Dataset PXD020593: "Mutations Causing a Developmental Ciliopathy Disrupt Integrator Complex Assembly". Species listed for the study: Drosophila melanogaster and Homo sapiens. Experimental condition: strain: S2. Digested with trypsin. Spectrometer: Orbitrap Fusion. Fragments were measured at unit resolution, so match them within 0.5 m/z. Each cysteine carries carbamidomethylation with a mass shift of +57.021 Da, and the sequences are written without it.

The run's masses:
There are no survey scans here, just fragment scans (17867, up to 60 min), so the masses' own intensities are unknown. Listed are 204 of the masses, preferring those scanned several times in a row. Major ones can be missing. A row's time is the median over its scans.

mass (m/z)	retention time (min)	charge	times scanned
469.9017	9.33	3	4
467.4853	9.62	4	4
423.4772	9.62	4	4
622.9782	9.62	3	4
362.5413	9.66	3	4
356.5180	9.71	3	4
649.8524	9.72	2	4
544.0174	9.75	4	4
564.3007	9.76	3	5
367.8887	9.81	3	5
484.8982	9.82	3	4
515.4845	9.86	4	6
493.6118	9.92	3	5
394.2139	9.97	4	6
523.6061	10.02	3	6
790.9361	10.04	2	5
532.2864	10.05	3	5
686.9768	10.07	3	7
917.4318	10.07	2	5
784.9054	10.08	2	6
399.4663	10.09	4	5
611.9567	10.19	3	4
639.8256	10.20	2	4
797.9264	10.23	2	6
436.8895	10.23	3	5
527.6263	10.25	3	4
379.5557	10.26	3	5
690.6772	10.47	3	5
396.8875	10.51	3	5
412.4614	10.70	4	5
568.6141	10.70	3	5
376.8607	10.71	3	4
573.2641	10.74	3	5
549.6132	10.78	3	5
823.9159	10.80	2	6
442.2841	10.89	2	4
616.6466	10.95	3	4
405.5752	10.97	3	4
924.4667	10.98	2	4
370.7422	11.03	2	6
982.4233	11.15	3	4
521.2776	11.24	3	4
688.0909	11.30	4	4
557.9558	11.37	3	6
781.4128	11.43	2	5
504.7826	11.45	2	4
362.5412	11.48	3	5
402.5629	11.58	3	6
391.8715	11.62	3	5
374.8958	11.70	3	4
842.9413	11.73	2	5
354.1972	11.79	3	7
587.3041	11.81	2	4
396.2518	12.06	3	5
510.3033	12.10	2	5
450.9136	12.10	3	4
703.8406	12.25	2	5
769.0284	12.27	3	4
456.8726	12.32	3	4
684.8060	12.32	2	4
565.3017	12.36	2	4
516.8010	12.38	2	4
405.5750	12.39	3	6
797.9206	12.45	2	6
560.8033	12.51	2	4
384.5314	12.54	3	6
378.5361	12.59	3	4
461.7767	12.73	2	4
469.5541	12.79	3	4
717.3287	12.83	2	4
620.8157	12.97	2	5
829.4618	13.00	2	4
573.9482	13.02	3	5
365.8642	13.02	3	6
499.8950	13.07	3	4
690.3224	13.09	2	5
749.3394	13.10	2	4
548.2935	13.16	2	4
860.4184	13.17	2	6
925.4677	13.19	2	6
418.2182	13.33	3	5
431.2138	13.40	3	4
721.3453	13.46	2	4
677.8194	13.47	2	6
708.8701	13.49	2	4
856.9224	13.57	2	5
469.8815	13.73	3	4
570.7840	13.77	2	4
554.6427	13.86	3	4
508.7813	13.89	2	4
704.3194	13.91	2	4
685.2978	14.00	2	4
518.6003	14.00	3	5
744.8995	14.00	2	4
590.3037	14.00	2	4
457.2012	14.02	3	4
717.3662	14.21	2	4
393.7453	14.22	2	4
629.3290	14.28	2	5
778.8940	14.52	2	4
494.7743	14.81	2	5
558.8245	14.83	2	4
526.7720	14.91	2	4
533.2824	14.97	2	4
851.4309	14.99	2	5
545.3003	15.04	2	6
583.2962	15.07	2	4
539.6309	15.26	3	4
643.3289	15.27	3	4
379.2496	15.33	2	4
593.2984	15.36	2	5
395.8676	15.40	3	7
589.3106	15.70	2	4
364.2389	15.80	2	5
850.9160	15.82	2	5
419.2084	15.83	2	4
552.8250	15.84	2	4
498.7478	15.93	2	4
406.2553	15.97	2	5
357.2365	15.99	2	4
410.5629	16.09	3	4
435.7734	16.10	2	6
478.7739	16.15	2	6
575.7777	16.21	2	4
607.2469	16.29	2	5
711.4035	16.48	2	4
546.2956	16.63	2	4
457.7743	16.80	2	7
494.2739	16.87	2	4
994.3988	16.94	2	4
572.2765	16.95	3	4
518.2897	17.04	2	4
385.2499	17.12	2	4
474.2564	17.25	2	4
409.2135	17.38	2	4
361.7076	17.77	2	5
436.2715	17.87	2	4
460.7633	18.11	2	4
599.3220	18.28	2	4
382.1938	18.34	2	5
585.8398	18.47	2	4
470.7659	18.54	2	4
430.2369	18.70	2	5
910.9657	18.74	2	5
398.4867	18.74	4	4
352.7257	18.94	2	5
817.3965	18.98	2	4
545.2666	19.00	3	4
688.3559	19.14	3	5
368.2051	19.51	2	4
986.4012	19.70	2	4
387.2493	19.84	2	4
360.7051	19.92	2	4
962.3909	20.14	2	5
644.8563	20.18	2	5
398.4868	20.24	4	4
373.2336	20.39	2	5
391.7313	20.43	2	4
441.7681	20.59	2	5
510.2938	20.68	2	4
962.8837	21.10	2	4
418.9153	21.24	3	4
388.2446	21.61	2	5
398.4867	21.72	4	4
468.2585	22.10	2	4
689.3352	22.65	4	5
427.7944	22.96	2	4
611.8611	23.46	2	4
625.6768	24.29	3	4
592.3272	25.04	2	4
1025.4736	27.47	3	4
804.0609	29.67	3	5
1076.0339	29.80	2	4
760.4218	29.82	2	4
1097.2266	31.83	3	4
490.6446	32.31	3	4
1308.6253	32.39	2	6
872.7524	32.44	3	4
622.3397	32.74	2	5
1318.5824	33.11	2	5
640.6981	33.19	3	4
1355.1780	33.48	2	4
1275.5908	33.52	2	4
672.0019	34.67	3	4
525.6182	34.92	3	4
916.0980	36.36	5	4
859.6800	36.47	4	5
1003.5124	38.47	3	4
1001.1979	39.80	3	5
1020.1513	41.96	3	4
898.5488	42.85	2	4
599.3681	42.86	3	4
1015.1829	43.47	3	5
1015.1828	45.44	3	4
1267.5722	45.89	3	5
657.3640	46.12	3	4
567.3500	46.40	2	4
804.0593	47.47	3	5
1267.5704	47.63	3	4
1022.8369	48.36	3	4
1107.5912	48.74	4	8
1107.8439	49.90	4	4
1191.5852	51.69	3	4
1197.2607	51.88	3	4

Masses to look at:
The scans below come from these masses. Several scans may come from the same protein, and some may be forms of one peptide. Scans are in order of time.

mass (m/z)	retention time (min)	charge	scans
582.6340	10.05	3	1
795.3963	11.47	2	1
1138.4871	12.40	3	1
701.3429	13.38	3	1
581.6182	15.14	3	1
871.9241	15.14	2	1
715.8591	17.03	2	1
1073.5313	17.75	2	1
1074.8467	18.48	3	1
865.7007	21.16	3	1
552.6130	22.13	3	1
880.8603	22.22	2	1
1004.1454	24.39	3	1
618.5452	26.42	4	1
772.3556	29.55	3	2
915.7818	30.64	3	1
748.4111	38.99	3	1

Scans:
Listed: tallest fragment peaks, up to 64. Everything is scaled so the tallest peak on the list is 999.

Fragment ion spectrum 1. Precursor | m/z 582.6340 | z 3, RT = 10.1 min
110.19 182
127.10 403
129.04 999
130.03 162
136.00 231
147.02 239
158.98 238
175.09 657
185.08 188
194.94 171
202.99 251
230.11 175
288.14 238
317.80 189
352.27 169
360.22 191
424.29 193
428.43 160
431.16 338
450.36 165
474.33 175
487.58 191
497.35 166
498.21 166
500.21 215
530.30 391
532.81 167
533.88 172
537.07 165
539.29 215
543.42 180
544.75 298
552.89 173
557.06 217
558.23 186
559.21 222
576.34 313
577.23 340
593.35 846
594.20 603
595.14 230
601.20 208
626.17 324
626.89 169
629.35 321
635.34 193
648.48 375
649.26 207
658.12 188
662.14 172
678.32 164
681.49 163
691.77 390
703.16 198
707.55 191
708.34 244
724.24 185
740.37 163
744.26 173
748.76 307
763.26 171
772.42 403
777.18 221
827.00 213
Matched peaks: {"y1 +R": 175.09, "y3 +GK": 360.22, "y4 +A": 431.16, "y5 +V": 530.30, "y6 +V": 629.35, "y7 +D": 744.26, "y10++ +SKE": 544.75, "y11++ +P": 593.35, "y13++ +TQ": 708.34, "y14++ +E": 772.42, "b2 +AM": 202.99, "b10++ or y15+++": 559.21, "b12++ or b6": 658.12}
Plausible peptides: {"AMETQPSKEDVVAGKR": 0.99}

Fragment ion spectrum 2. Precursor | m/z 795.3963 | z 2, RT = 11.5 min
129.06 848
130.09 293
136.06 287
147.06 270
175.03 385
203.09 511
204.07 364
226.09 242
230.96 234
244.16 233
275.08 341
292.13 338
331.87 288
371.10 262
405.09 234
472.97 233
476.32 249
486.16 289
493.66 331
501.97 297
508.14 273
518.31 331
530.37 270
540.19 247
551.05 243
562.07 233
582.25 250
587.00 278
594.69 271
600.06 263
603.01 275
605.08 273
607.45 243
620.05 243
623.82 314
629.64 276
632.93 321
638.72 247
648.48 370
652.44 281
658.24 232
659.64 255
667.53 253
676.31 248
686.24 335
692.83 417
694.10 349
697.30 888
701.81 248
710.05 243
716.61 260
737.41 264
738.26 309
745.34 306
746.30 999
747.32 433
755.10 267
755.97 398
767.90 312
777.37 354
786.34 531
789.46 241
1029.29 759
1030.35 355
Matched peaks: {"y1 +K": 147.06, "y3 +AG": 275.08, "y10": 1029.29, "b2 +AM": 203.09, "b3 +E": 331.87, "b6 +TQP": 658.24, "b7 +S": 745.34, "y1-H2O": 129.06, "a2": 175.03, "a4": 405.09, "parent-H2O++": 786.34, "y10 isotope": 1030.35}
Plausible peptides: {"AMETQPSKEDVVAGK": 0.99}

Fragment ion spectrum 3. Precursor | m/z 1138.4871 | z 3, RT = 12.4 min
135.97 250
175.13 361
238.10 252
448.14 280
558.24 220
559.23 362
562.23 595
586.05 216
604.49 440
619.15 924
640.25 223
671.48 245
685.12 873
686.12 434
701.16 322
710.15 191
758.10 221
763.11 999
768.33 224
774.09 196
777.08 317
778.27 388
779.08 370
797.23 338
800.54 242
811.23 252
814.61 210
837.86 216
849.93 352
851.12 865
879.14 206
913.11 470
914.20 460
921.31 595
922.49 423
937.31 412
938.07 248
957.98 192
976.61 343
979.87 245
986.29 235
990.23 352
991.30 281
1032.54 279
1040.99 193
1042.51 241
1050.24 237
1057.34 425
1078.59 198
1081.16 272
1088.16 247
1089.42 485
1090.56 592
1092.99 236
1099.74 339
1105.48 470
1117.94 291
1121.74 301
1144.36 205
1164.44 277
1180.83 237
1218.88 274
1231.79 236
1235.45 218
Matched peaks: {"y1 +R": 175.13, "y4 +SGE": 448.14, "y6 +GG": 562.23, "y7 +G": 619.15, "y9 +GS": 763.11, "y10 +S": 849.93, "y11 +A": 921.31, "y12 +E": 1050.24, "y13 +N": 1164.44, "y14 +A": 1235.45, "y23++": 1078.59, "b2++ +RN": 135.97, "b5 +ESV": 586.05, "b6 +V": 685.12, "b8 +NN": 913.11, "b10 +GS": 1057.34, "b11 +S": 1144.36, "a5": 558.24, "b6 isotope": 686.12, "y11 isotope": 922.49}
Plausible peptides: {"RNESVVNNGSSLEM(+15.99)GGNESNSANEASGSGGGSGER": 0.99}

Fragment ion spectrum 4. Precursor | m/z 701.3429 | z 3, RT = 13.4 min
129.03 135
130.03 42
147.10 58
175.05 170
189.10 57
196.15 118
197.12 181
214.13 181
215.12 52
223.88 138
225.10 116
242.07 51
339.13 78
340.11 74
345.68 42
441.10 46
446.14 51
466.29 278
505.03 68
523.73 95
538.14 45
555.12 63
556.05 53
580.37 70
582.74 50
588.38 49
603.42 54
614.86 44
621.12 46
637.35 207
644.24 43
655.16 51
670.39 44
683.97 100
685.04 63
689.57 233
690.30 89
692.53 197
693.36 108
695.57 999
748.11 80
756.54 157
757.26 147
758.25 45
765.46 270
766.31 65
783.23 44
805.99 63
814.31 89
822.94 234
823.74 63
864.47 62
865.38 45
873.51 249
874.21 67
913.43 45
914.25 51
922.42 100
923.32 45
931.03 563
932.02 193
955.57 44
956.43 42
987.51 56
Matched peaks: {"y1 +R": 175.05, "y3 +RD": 446.14, "y5 +ED": 690.30, "y7++ +LK": 466.29, "y8++ +D": 523.73, "y9++ +L": 580.37, "y10++ +N": 637.35, "y12++ +QQ": 765.46, "y13++ +D": 822.94, "y14++ +T": 873.51, "y15++ +D": 931.03, "y16++ +L": 987.51, "b2 +QL": 242.07, "y7-H2O": 913.43, "y11-H2O++": 692.53, "y12-H2O++": 756.54, "b3-H2O": 339.13, "b4-NH3": 441.10, "b5-H2O": 555.12, "a2": 214.13, "parent-H2O+++": 695.57}
Plausible peptides: {"QLDTDQQNLDLKEDRDR": 0.99}

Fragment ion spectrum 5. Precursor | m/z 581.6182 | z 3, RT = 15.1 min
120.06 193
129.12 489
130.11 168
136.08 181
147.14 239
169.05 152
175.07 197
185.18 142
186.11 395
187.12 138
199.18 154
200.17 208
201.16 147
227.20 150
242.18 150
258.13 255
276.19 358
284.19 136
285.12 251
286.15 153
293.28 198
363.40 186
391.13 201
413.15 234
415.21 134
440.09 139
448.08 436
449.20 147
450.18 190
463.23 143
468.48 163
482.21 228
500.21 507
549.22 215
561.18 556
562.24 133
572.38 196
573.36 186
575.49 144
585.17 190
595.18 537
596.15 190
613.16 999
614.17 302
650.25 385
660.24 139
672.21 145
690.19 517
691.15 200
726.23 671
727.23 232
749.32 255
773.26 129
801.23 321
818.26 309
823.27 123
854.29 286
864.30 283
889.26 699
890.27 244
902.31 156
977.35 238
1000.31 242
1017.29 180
Matched peaks: {"y1 +K": 147.14, "y2 +E": 276.19, "y3 +D": 391.13, "y4 +G": 448.08, "y5 +L": 561.18, "y6 +E": 690.19, "y7 +Q": 818.26, "y8 +A": 889.26, "y9 +Q": 1017.29, "b2 +M(+15.99)H": 285.12, "b3 +Q": 413.15, "b5 +SL": 613.16, "b6 +I": 726.23, "b7 +Q": 854.29, "b8++ +A": 463.23, "y6-H2O": 672.21, "y9-NH3": 1000.31, "b5-H2O": 595.18, "a5": 585.17, "b4 or y9-H2O++": 500.21, "parent-H2O+++": 575.49, "y4 isotope": 449.20, "y5 isotope": 562.24, "b5 isotope": 614.17, "y6 isotope": 691.15, "b6 isotope": 727.23, "y8 isotope": 890.27}
Plausible peptides: {"M(+15.99)HQSLIQAQELGDEK": 0.98}

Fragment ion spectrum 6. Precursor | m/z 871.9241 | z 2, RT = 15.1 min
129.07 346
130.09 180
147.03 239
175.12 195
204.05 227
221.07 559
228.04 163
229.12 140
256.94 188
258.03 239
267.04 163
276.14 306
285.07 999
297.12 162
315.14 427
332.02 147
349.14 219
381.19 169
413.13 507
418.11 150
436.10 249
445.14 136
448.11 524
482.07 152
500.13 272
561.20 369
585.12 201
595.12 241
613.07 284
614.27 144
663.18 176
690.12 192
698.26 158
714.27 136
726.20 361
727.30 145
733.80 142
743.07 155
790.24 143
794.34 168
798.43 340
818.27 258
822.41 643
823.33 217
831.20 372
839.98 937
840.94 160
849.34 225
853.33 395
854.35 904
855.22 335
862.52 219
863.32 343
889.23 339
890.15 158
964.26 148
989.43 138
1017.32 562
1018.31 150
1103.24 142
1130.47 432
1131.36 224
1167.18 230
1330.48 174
The same neutral mass as scan 5, in a different charge state and at about the same time. Recurring here: scan 5's y1, y2, y4, y5, y6, y7, y8 and y9.
Matched peaks: {"y1 +K": 147.03, "y2 +E": 276.14, "y4 +GD": 448.11, "y5 +L": 561.20, "y6 +E": 690.12, "y7 +Q": 818.27, "y8 +A": 889.23, "y8++": 445.14, "y9 +Q": 1017.32, "y10 +I": 1130.47, "y12 +SL": 1330.48, "y14++ +HQ": 798.43, "b2 +M(+15.99)H": 285.07, "b3 +Q": 413.13, "b4 +S": 500.13, "b5 +L": 613.07, "b6 +I": 726.20, "b7 +Q": 854.35, "y1-H2O": 129.07, "y2-H2O": 258.03, "b2-H2O": 267.04, "b4-H2O": 482.07, "b5-H2O": 595.12, "a2": 256.94, "a5": 585.12, "a6": 698.26, "b5 isotope": 614.27, "b6 isotope": 727.30, "b7 isotope": 855.22, "y8 isotope": 890.15, "y9 isotope": 1018.31, "y10 isotope": 1131.36}
Plausible peptides: {"M(+15.99)HQSLIQAQELGDEK": 0.99}

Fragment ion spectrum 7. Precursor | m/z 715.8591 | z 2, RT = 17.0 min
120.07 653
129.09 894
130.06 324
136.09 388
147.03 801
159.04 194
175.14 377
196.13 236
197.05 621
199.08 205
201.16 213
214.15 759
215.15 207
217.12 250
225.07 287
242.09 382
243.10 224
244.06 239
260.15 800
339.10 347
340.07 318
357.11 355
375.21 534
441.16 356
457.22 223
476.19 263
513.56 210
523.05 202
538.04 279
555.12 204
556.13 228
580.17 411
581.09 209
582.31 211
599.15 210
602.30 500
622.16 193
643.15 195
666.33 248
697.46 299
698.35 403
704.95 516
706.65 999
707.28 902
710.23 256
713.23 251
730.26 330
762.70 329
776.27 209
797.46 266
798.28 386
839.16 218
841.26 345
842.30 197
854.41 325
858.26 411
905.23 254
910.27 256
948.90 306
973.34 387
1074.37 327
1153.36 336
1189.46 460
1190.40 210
Matched peaks: {"y1 +K": 147.03, "y2 +L": 260.15, "y3 +D": 375.21, "y5 +NL": 602.30, "y6 +Q": 730.26, "y7 +Q": 858.26, "y8 +D": 973.34, "y9 +T": 1074.37, "y9++": 538.04, "y10 +D": 1189.46, "b2 +QL": 242.09, "b3 +D": 357.11, "y1-H2O": 129.09, "y6-NH3": 713.23, "b2-NH3": 225.07, "b3-H2O": 339.10, "b4-NH3": 441.16, "b5-H2O": 555.12, "b5-NH3": 556.13, "a2": 214.15, "parent-H2O++": 706.65, "y10 isotope": 1190.40}
Plausible peptides: {"QLDTDQQNLDLK": 0.99}

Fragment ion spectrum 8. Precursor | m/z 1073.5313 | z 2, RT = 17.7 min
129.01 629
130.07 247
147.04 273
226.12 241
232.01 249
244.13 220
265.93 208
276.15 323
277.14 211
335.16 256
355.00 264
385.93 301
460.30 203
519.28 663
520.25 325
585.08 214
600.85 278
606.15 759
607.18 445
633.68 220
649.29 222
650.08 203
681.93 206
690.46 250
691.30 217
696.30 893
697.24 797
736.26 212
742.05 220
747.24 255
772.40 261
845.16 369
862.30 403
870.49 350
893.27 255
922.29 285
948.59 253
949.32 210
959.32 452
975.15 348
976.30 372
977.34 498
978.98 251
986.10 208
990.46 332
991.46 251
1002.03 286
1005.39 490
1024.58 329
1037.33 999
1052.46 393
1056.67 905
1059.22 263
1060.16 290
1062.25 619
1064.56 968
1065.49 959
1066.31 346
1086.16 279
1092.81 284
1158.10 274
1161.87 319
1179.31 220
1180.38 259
Matched peaks: {"y1 +K": 147.04, "y3 +TS": 335.16, "y5 +PS": 519.28, "y6 +S": 606.15, "y9 +ATD": 893.27, "b6": 696.30, "b8 +PE": 922.29, "b9 +D": 1037.33, "y1-H2O": 129.01, "parent-H2O++": 1064.56}
Plausible peptides: {"IRVEVVPEDTDATDSPSTSK": 0.90}

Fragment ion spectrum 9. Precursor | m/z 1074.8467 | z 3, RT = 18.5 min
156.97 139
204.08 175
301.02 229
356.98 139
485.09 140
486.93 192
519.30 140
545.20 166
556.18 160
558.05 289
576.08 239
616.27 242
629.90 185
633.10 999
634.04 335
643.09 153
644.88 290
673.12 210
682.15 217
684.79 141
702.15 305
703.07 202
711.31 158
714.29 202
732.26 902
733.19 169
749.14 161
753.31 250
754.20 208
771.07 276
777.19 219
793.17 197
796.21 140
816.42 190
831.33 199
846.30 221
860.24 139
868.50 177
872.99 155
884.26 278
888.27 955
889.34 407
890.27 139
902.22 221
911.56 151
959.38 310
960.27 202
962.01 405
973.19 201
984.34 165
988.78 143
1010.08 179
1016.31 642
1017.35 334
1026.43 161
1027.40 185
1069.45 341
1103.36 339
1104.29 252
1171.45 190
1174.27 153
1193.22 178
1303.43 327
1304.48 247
Matched peaks: {"y2 +GK": 204.08, "y6": 576.08, "y7 +G": 633.10, "y8 +V": 732.26, "y9 +V": 831.33, "y10 +G": 888.27, "y11 +A": 959.38, "y12 +G": 1016.31, "y13 +S": 1103.36, "y14 +A": 1174.27, "y15++ +G": 616.27, "y16++ +G": 644.88, "y17++ +G": 673.12, "y26++": 1010.08, "b8": 702.15, "b11 +SLA": 973.19, "b10-H2O": 884.26, "b6 or y6-H2O": 558.05, "y7 isotope": 634.04, "y8 isotope": 733.19, "y10 isotope": 889.34, "y11 isotope": 960.27, "y12 isotope": 1017.35, "y13 isotope": 1104.29}
Plausible peptides: {"ASLQSASGSLASGSAATSSGAAGGGGASGAGVVGGNNSGK": 0.99}

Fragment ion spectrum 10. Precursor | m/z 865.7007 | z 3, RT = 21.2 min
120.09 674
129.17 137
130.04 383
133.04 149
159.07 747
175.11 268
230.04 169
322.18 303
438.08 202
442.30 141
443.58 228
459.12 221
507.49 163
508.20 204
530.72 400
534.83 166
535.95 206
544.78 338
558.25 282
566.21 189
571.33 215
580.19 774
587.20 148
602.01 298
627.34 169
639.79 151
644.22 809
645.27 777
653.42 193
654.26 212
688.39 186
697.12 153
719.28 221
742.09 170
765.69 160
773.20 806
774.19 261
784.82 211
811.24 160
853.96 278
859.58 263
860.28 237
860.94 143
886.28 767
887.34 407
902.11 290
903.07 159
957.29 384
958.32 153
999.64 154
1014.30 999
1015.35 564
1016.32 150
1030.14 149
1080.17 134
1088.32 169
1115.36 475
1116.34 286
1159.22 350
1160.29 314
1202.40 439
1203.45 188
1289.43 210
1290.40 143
Matched peaks: {"y2 +FR": 322.18, "y3 +H": 459.12, "y3++": 230.04, "y4 +Q": 587.20, "y5 +G": 644.22, "y6 +E": 773.20, "y7 +L": 886.28, "y7++": 443.58, "y8 +A": 957.29, "y9 +G": 1014.30, "y10 +T": 1115.36, "y10++": 558.25, "y11 +S": 1202.40, "y11++": 602.01, "y12 +S": 1289.43, "y13++ +F": 719.28, "y18++": 999.64, "y20+++ +HC": 765.69, "y21+++ +G": 784.82, "b4": 438.08, "b7 +CGS": 742.09, "b8 +C": 902.11, "b9 +W": 1088.32, "b9++": 544.78, "b10 +A": 1159.22, "b10++": 580.19, "b12++ +FS": 697.12, "parent-H2O+++": 859.58, "imm F": 120.09, "imm W": 159.07, "y6 isotope": 774.19, "y7 isotope": 887.34, "b8 isotope": 903.07, "y8 isotope": 958.32, "y9 isotope": 1015.35, "y10 isotope": 1116.34, "b10 isotope": 1160.29, "y11 isotope": 1203.45, "y12 isotope": 1290.40}
Plausible peptides: {"DQGHCGSCWAFSSTGALEGQHFR": 0.99}

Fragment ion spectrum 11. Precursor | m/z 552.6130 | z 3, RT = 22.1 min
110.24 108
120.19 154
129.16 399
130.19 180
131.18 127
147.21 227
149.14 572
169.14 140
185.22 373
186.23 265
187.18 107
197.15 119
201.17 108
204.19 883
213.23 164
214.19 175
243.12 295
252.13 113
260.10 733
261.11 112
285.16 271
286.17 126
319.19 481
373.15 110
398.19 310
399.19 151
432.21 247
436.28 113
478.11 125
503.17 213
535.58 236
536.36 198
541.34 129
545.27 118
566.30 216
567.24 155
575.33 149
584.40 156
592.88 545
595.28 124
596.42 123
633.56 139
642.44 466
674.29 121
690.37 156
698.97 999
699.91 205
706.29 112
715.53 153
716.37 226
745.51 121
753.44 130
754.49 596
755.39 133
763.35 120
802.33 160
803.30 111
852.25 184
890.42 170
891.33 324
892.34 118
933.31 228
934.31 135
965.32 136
Matched peaks: {"y1 +K": 147.21, "y2 +G": 204.19, "y3 +D": 319.19, "y4 +I": 432.21, "y5 +I": 545.27, "y6 +E": 674.29, "y10++": 592.88, "y11++ +V": 642.44, "y12++ +I": 698.97, "b2 +MQ": 260.10, "b3 +I": 373.15, "y1-H2O": 129.16, "b2-NH3": 243.12}
Plausible peptides: {"MQIVNHMQEIIDGK": 0.99}

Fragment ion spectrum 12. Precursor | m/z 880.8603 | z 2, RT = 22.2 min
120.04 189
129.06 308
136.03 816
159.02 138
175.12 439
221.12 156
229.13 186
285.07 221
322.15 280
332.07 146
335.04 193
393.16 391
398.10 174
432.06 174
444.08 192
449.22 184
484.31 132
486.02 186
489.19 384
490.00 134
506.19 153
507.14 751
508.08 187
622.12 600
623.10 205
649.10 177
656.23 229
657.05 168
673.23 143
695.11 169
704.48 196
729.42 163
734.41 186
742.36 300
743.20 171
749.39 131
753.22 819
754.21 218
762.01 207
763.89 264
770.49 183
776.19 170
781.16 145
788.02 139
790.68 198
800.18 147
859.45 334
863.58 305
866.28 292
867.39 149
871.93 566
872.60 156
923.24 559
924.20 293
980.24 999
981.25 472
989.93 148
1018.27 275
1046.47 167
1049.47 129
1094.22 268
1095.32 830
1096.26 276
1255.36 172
Matched peaks: {"y1 +R": 175.12, "y2 +F": 322.15, "y3 +A": 393.16, "y4 +N": 507.14, "y5 +D": 622.12, "y6 +M": 753.22, "y7 +L": 866.28, "y8 +G": 923.24, "y9 +G": 980.24, "y10 +N(+0.98)": 1095.32, "y11 +C": 1255.36, "b2 +YG": 221.12, "b3 +N": 335.04, "b4 +N": 449.22, "b5 +G": 506.19, "b7 +CN(+0.98)": 781.16, "b4-NH3": 432.06, "b6-NH3": 649.10, "y4-H2O or b5-NH3": 489.19, "parent-H2O++": 871.93, "imm F": 120.04, "y4 isotope": 508.08, "y5 isotope": 623.10, "y6 isotope": 754.21, "y7 isotope": 867.39, "y8 isotope": 924.20, "y9 isotope": 981.25, "y10 isotope": 1096.26}
Plausible peptides: {"YGNNGCN(+0.98)GGLMDNAFR": 0.85, "YGNNGCNGGLMDN(+0.98)AFR": 0.05}
The doubt is over which residue is modified.

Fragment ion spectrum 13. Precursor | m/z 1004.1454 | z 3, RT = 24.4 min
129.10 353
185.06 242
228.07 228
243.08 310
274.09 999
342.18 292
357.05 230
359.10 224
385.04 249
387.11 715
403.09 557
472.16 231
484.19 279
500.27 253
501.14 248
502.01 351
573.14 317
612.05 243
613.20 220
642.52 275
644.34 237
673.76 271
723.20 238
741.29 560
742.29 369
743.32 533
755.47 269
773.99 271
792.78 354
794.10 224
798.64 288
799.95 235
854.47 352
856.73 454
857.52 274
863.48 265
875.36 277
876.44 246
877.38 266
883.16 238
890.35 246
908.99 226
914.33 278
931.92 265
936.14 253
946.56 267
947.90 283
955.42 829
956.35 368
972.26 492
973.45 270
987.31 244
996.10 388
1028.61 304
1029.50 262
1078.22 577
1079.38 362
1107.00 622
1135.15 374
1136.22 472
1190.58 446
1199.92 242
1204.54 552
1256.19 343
Matched peaks: {"y10++": 642.52, "y13++ +PGF": 792.78, "y14++ +K": 856.73, "y15++ +D": 914.33, "y17++ +DL": 1028.61, "y18++ +V": 1078.22, "y19++ +N": 1135.15, "y20+++ +Q": 799.95, "y21++ +N": 1256.19, "y22+++ +I": 875.36, "b3 +SGE": 274.09, "b4 +L": 387.11, "b5 +I": 500.27, "b9": 955.42, "b24+++": 931.92, "y1-H2O": 129.10, "a4": 359.10, "b9 isotope": 956.35}
Plausible peptides: {"SGELINQNVDLDKPGFAQFYCVHCAK": 0.90}

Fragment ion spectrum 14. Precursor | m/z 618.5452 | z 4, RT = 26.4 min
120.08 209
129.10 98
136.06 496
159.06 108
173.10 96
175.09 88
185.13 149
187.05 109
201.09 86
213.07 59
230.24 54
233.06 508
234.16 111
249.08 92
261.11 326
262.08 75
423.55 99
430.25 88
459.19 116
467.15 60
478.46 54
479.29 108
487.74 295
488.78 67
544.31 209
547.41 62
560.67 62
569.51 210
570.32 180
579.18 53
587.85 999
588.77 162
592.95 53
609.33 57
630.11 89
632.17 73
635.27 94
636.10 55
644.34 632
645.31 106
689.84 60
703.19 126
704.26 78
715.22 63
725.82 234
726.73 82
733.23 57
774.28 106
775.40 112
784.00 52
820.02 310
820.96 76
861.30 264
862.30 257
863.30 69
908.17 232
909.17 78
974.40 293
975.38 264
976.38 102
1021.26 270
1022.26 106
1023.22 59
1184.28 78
Matched peaks: {"y1 +R": 175.09, "y4 +AGR": 459.19, "y4++": 230.24, "y8++": 423.55, "y9 +Q": 974.40, "y9++": 487.74, "y10++ +L": 544.31, "y11++ +S": 587.85, "y12++ +L": 644.34, "y13++ +Y": 725.82, "b4": 467.15, "b5 +Y": 630.11, "b7 +YD": 908.17, "b8 +L": 1021.26, "b9 +Y": 1184.28, "b9++": 592.95, "y7-NH3": 715.22, "y12-H2O++": 635.27, "b14-H2O++": 861.30, "a2": 187.05, "imm Y": 136.06, "b7 isotope": 909.17, "b8 isotope": 1022.26}
Plausible peptides: {"DVDHYYDLYLSLQNSADAGRR": 0.99}

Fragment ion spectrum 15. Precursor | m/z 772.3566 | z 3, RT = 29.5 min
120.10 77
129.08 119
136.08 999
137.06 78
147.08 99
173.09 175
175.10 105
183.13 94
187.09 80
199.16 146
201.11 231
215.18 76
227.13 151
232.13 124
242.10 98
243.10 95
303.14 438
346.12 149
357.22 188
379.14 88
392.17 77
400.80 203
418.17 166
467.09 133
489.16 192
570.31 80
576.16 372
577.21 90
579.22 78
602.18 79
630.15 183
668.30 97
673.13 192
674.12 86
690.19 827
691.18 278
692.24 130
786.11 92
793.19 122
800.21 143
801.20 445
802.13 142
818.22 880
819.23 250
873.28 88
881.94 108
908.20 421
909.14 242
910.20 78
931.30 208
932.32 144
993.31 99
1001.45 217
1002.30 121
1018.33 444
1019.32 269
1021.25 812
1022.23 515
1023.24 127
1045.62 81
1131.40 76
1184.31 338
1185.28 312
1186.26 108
Compared with scan 14, this peptide measures about 156.10 Da lighter. Recurring here: scan 14's b4, b5, b7, b8, b9 and y1. Shifted by that mass: that scan's y4 to 303.14 (y3 here), y9 to 818.22 (y8 here).
Matched peaks: {"y1 +R": 175.10, "y2 +G": 232.13, "y3 +A": 303.14, "y4 +D": 418.17, "y5 +A": 489.16, "y6 +S": 576.16, "y7 +N": 690.19, "y8 +Q": 818.22, "y9 +L": 931.30, "y10 +S": 1018.33, "y11 +L": 1131.40, "b4": 467.09, "b5 +Y": 630.15, "b6 +Y": 793.19, "b7 +D": 908.20, "b8 +L": 1021.25, "b9 +Y": 1184.31, "y7-NH3": 673.13, "y8-H2O": 800.21, "y8-NH3": 801.20, "a2": 187.09, "a5": 602.18, "y17++ or a8": 993.31, "imm Y": 136.08, "y6 isotope": 577.21, "y7-NH3 isotope": 674.12, "y7 isotope": 691.18, "y8-NH3 isotope": 802.13, "y8 isotope": 819.23, "b7 isotope": 909.14, "y9 isotope": 932.32, "y10 isotope": 1019.32, "b8 isotope": 1022.23, "b9 isotope": 1185.28}
Plausible peptides: {"DVDHYYDLYLSLQNSADAGR": 0.99}

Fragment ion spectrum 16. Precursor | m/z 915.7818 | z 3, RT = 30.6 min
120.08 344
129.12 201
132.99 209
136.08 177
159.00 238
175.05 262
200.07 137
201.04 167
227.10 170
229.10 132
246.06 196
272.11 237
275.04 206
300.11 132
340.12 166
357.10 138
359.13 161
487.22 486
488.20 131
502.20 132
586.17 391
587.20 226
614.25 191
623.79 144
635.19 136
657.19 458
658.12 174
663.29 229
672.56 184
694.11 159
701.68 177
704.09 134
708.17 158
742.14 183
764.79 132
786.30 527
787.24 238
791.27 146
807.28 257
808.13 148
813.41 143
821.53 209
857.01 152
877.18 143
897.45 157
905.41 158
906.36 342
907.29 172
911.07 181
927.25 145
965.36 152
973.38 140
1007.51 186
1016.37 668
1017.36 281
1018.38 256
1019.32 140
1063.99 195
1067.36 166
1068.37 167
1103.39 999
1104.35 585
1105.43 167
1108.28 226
Matched peaks: {"y1 +R": 175.05, "y2 +A": 246.06, "y3 +L": 359.13, "y4 +Q": 487.22, "y5 +V": 586.17, "y6 +A": 657.19, "y7 +E": 786.30, "y9 +TE": 1016.37, "y10 +S": 1103.39, "b2 +WI": 300.11, "b5 +QEH": 694.11, "b6 +L": 807.28, "b7 +V": 906.36, "b11++": 708.17, "a2": 272.11, "imm F": 120.08, "imm W": 159.00, "y4 isotope": 488.20, "y6 isotope": 658.12, "y7 isotope": 787.24, "b6 isotope": 808.13, "b7 isotope": 907.29, "y9 isotope": 1017.36, "y10 isotope": 1104.35}
Plausible peptides: {"WIQEHLVDSFCNLSTEEAVQLAR": 0.99}

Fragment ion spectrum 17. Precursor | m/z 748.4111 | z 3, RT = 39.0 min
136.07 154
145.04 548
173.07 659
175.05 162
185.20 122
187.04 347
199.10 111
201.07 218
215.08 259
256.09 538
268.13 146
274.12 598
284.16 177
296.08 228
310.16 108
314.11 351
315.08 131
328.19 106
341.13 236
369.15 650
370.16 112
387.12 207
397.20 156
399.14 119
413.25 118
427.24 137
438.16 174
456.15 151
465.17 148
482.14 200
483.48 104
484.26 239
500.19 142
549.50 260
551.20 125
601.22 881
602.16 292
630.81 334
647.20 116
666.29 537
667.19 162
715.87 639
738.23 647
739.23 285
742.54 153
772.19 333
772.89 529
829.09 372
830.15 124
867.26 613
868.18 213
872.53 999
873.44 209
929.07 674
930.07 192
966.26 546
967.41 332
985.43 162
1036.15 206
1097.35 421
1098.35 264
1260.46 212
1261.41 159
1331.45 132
Matched peaks: {"y1 +R": 175.05, "y2 +V": 274.12, "y5 +PET": 601.22, "y6 +H": 738.23, "y7 +E": 867.26, "y8 +V": 966.26, "y9 +M": 1097.35, "y9++": 549.50, "y10 +Y": 1260.46, "y10++": 630.81, "y11 +A": 1331.45, "y11++": 666.29, "y12++ +V": 715.87, "y13++ +I": 772.89, "y14++ +L": 829.09, "y15++ +S": 872.53, "y16++ +L": 929.07, "y18++ +TL": 1036.15, "b2 +TA": 173.07, "b4 +TL": 387.12, "b5 +L": 500.19, "b4-H2O": 369.15, "b5-H2O": 482.14, "a2": 145.04, "y2-H2O or b3-H2O": 256.09, "y17++ or b18++": 985.43, "parent-H2O+++": 742.54, "imm Y": 136.07, "b4-H2O isotope": 370.16, "y5 isotope": 602.16, "y6 isotope": 739.23, "y7 isotope": 868.18, "y8 isotope": 967.41, "y9 isotope": 1098.35, "y10 isotope": 1261.41}
Plausible peptides: {"TATLLSLIVAYMVEHPETVR": 0.99}

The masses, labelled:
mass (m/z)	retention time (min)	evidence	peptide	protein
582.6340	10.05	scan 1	AMETQPSKEDVVAGKR	CG3224
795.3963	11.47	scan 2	AMETQPSKEDVVAGK	CG3224
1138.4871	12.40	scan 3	RNESVVNNGSSLEM(+15.99)GGNESNSANEASGSGGGSGER	Inhibitor of growth protein (Q9VEF5)
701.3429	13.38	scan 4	QLDTDQQNLDLKEDRDR	Inhibitor of growth protein (Q9VEF5)
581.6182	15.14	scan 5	M(+15.99)HQSLIQAQELGDEK	Inhibitor of growth protein (Q9VEF5)
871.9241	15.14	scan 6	M(+15.99)HQSLIQAQELGDEK	Inhibitor of growth protein (Q9VEF5)
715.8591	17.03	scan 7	QLDTDQQNLDLK	Inhibitor of growth protein (Q9VEF5)
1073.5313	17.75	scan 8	IRVEVVPEDTDATDSPSTSK	CG3224
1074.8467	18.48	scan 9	ASLQSASGSLASGSAATSSGAAGGGGASGAGVVGGNNSGK	Inhibitor of growth protein (Q9VEF5)
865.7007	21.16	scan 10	DQGHCGSCWAFSSTGALEGQHFR	CtsL1
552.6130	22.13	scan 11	MQIVNHMQEIIDGK	Inhibitor of growth protein (Q9VEF5)
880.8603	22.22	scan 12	YGNNGCN(+0.98)GGLMDNAFR (site uncertain)	CtsL1
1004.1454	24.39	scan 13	SGELINQNVDLDKPGFAQFYCVHCAK	CG3224
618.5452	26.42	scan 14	DVDHYYDLYLSLQNSADAGRR	Inhibitor of growth protein (Q9VEF5)
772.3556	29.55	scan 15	DVDHYYDLYLSLQNSADAGR	Inhibitor of growth protein (Q9VEF5)
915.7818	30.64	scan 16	WIQEHLVDSFCNLSTEEAVQLAR	Xpd-RA
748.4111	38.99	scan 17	TATLLSLIVAYMVEHPETVR	Xpd-RA

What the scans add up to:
- Scans 1, 2, 8 and 13: 4 peptides of Zinc finger protein 593 homolog (CG3224, Q9W3Y0). These scans cover residues 41-66 and 116-151 of its 162 residues.
- Scans 3, 4, 5, 6, 7, 9, 11, 14 and 15: 8 peptides of Inhibitor of growth protein (Dmel\CG7379, Q9VEF5). These scans cover residues 52-72, 79-107, 110-126, 236-270 and 286-325 of its 433 residues.
- Scans 10 and 12: 2 peptides of Cathepsin L1 (CtsL1, Q95029). These scans cover residues 171-193 and 213-228 of its 371 residues.
- Scans 16 and 17: 2 peptides of General transcription and DNA repair factor IIH helicase subunit XPD (Xpd-RA, D3DMG9). These scans cover residues 61-80 and 708-730 of its 781 residues.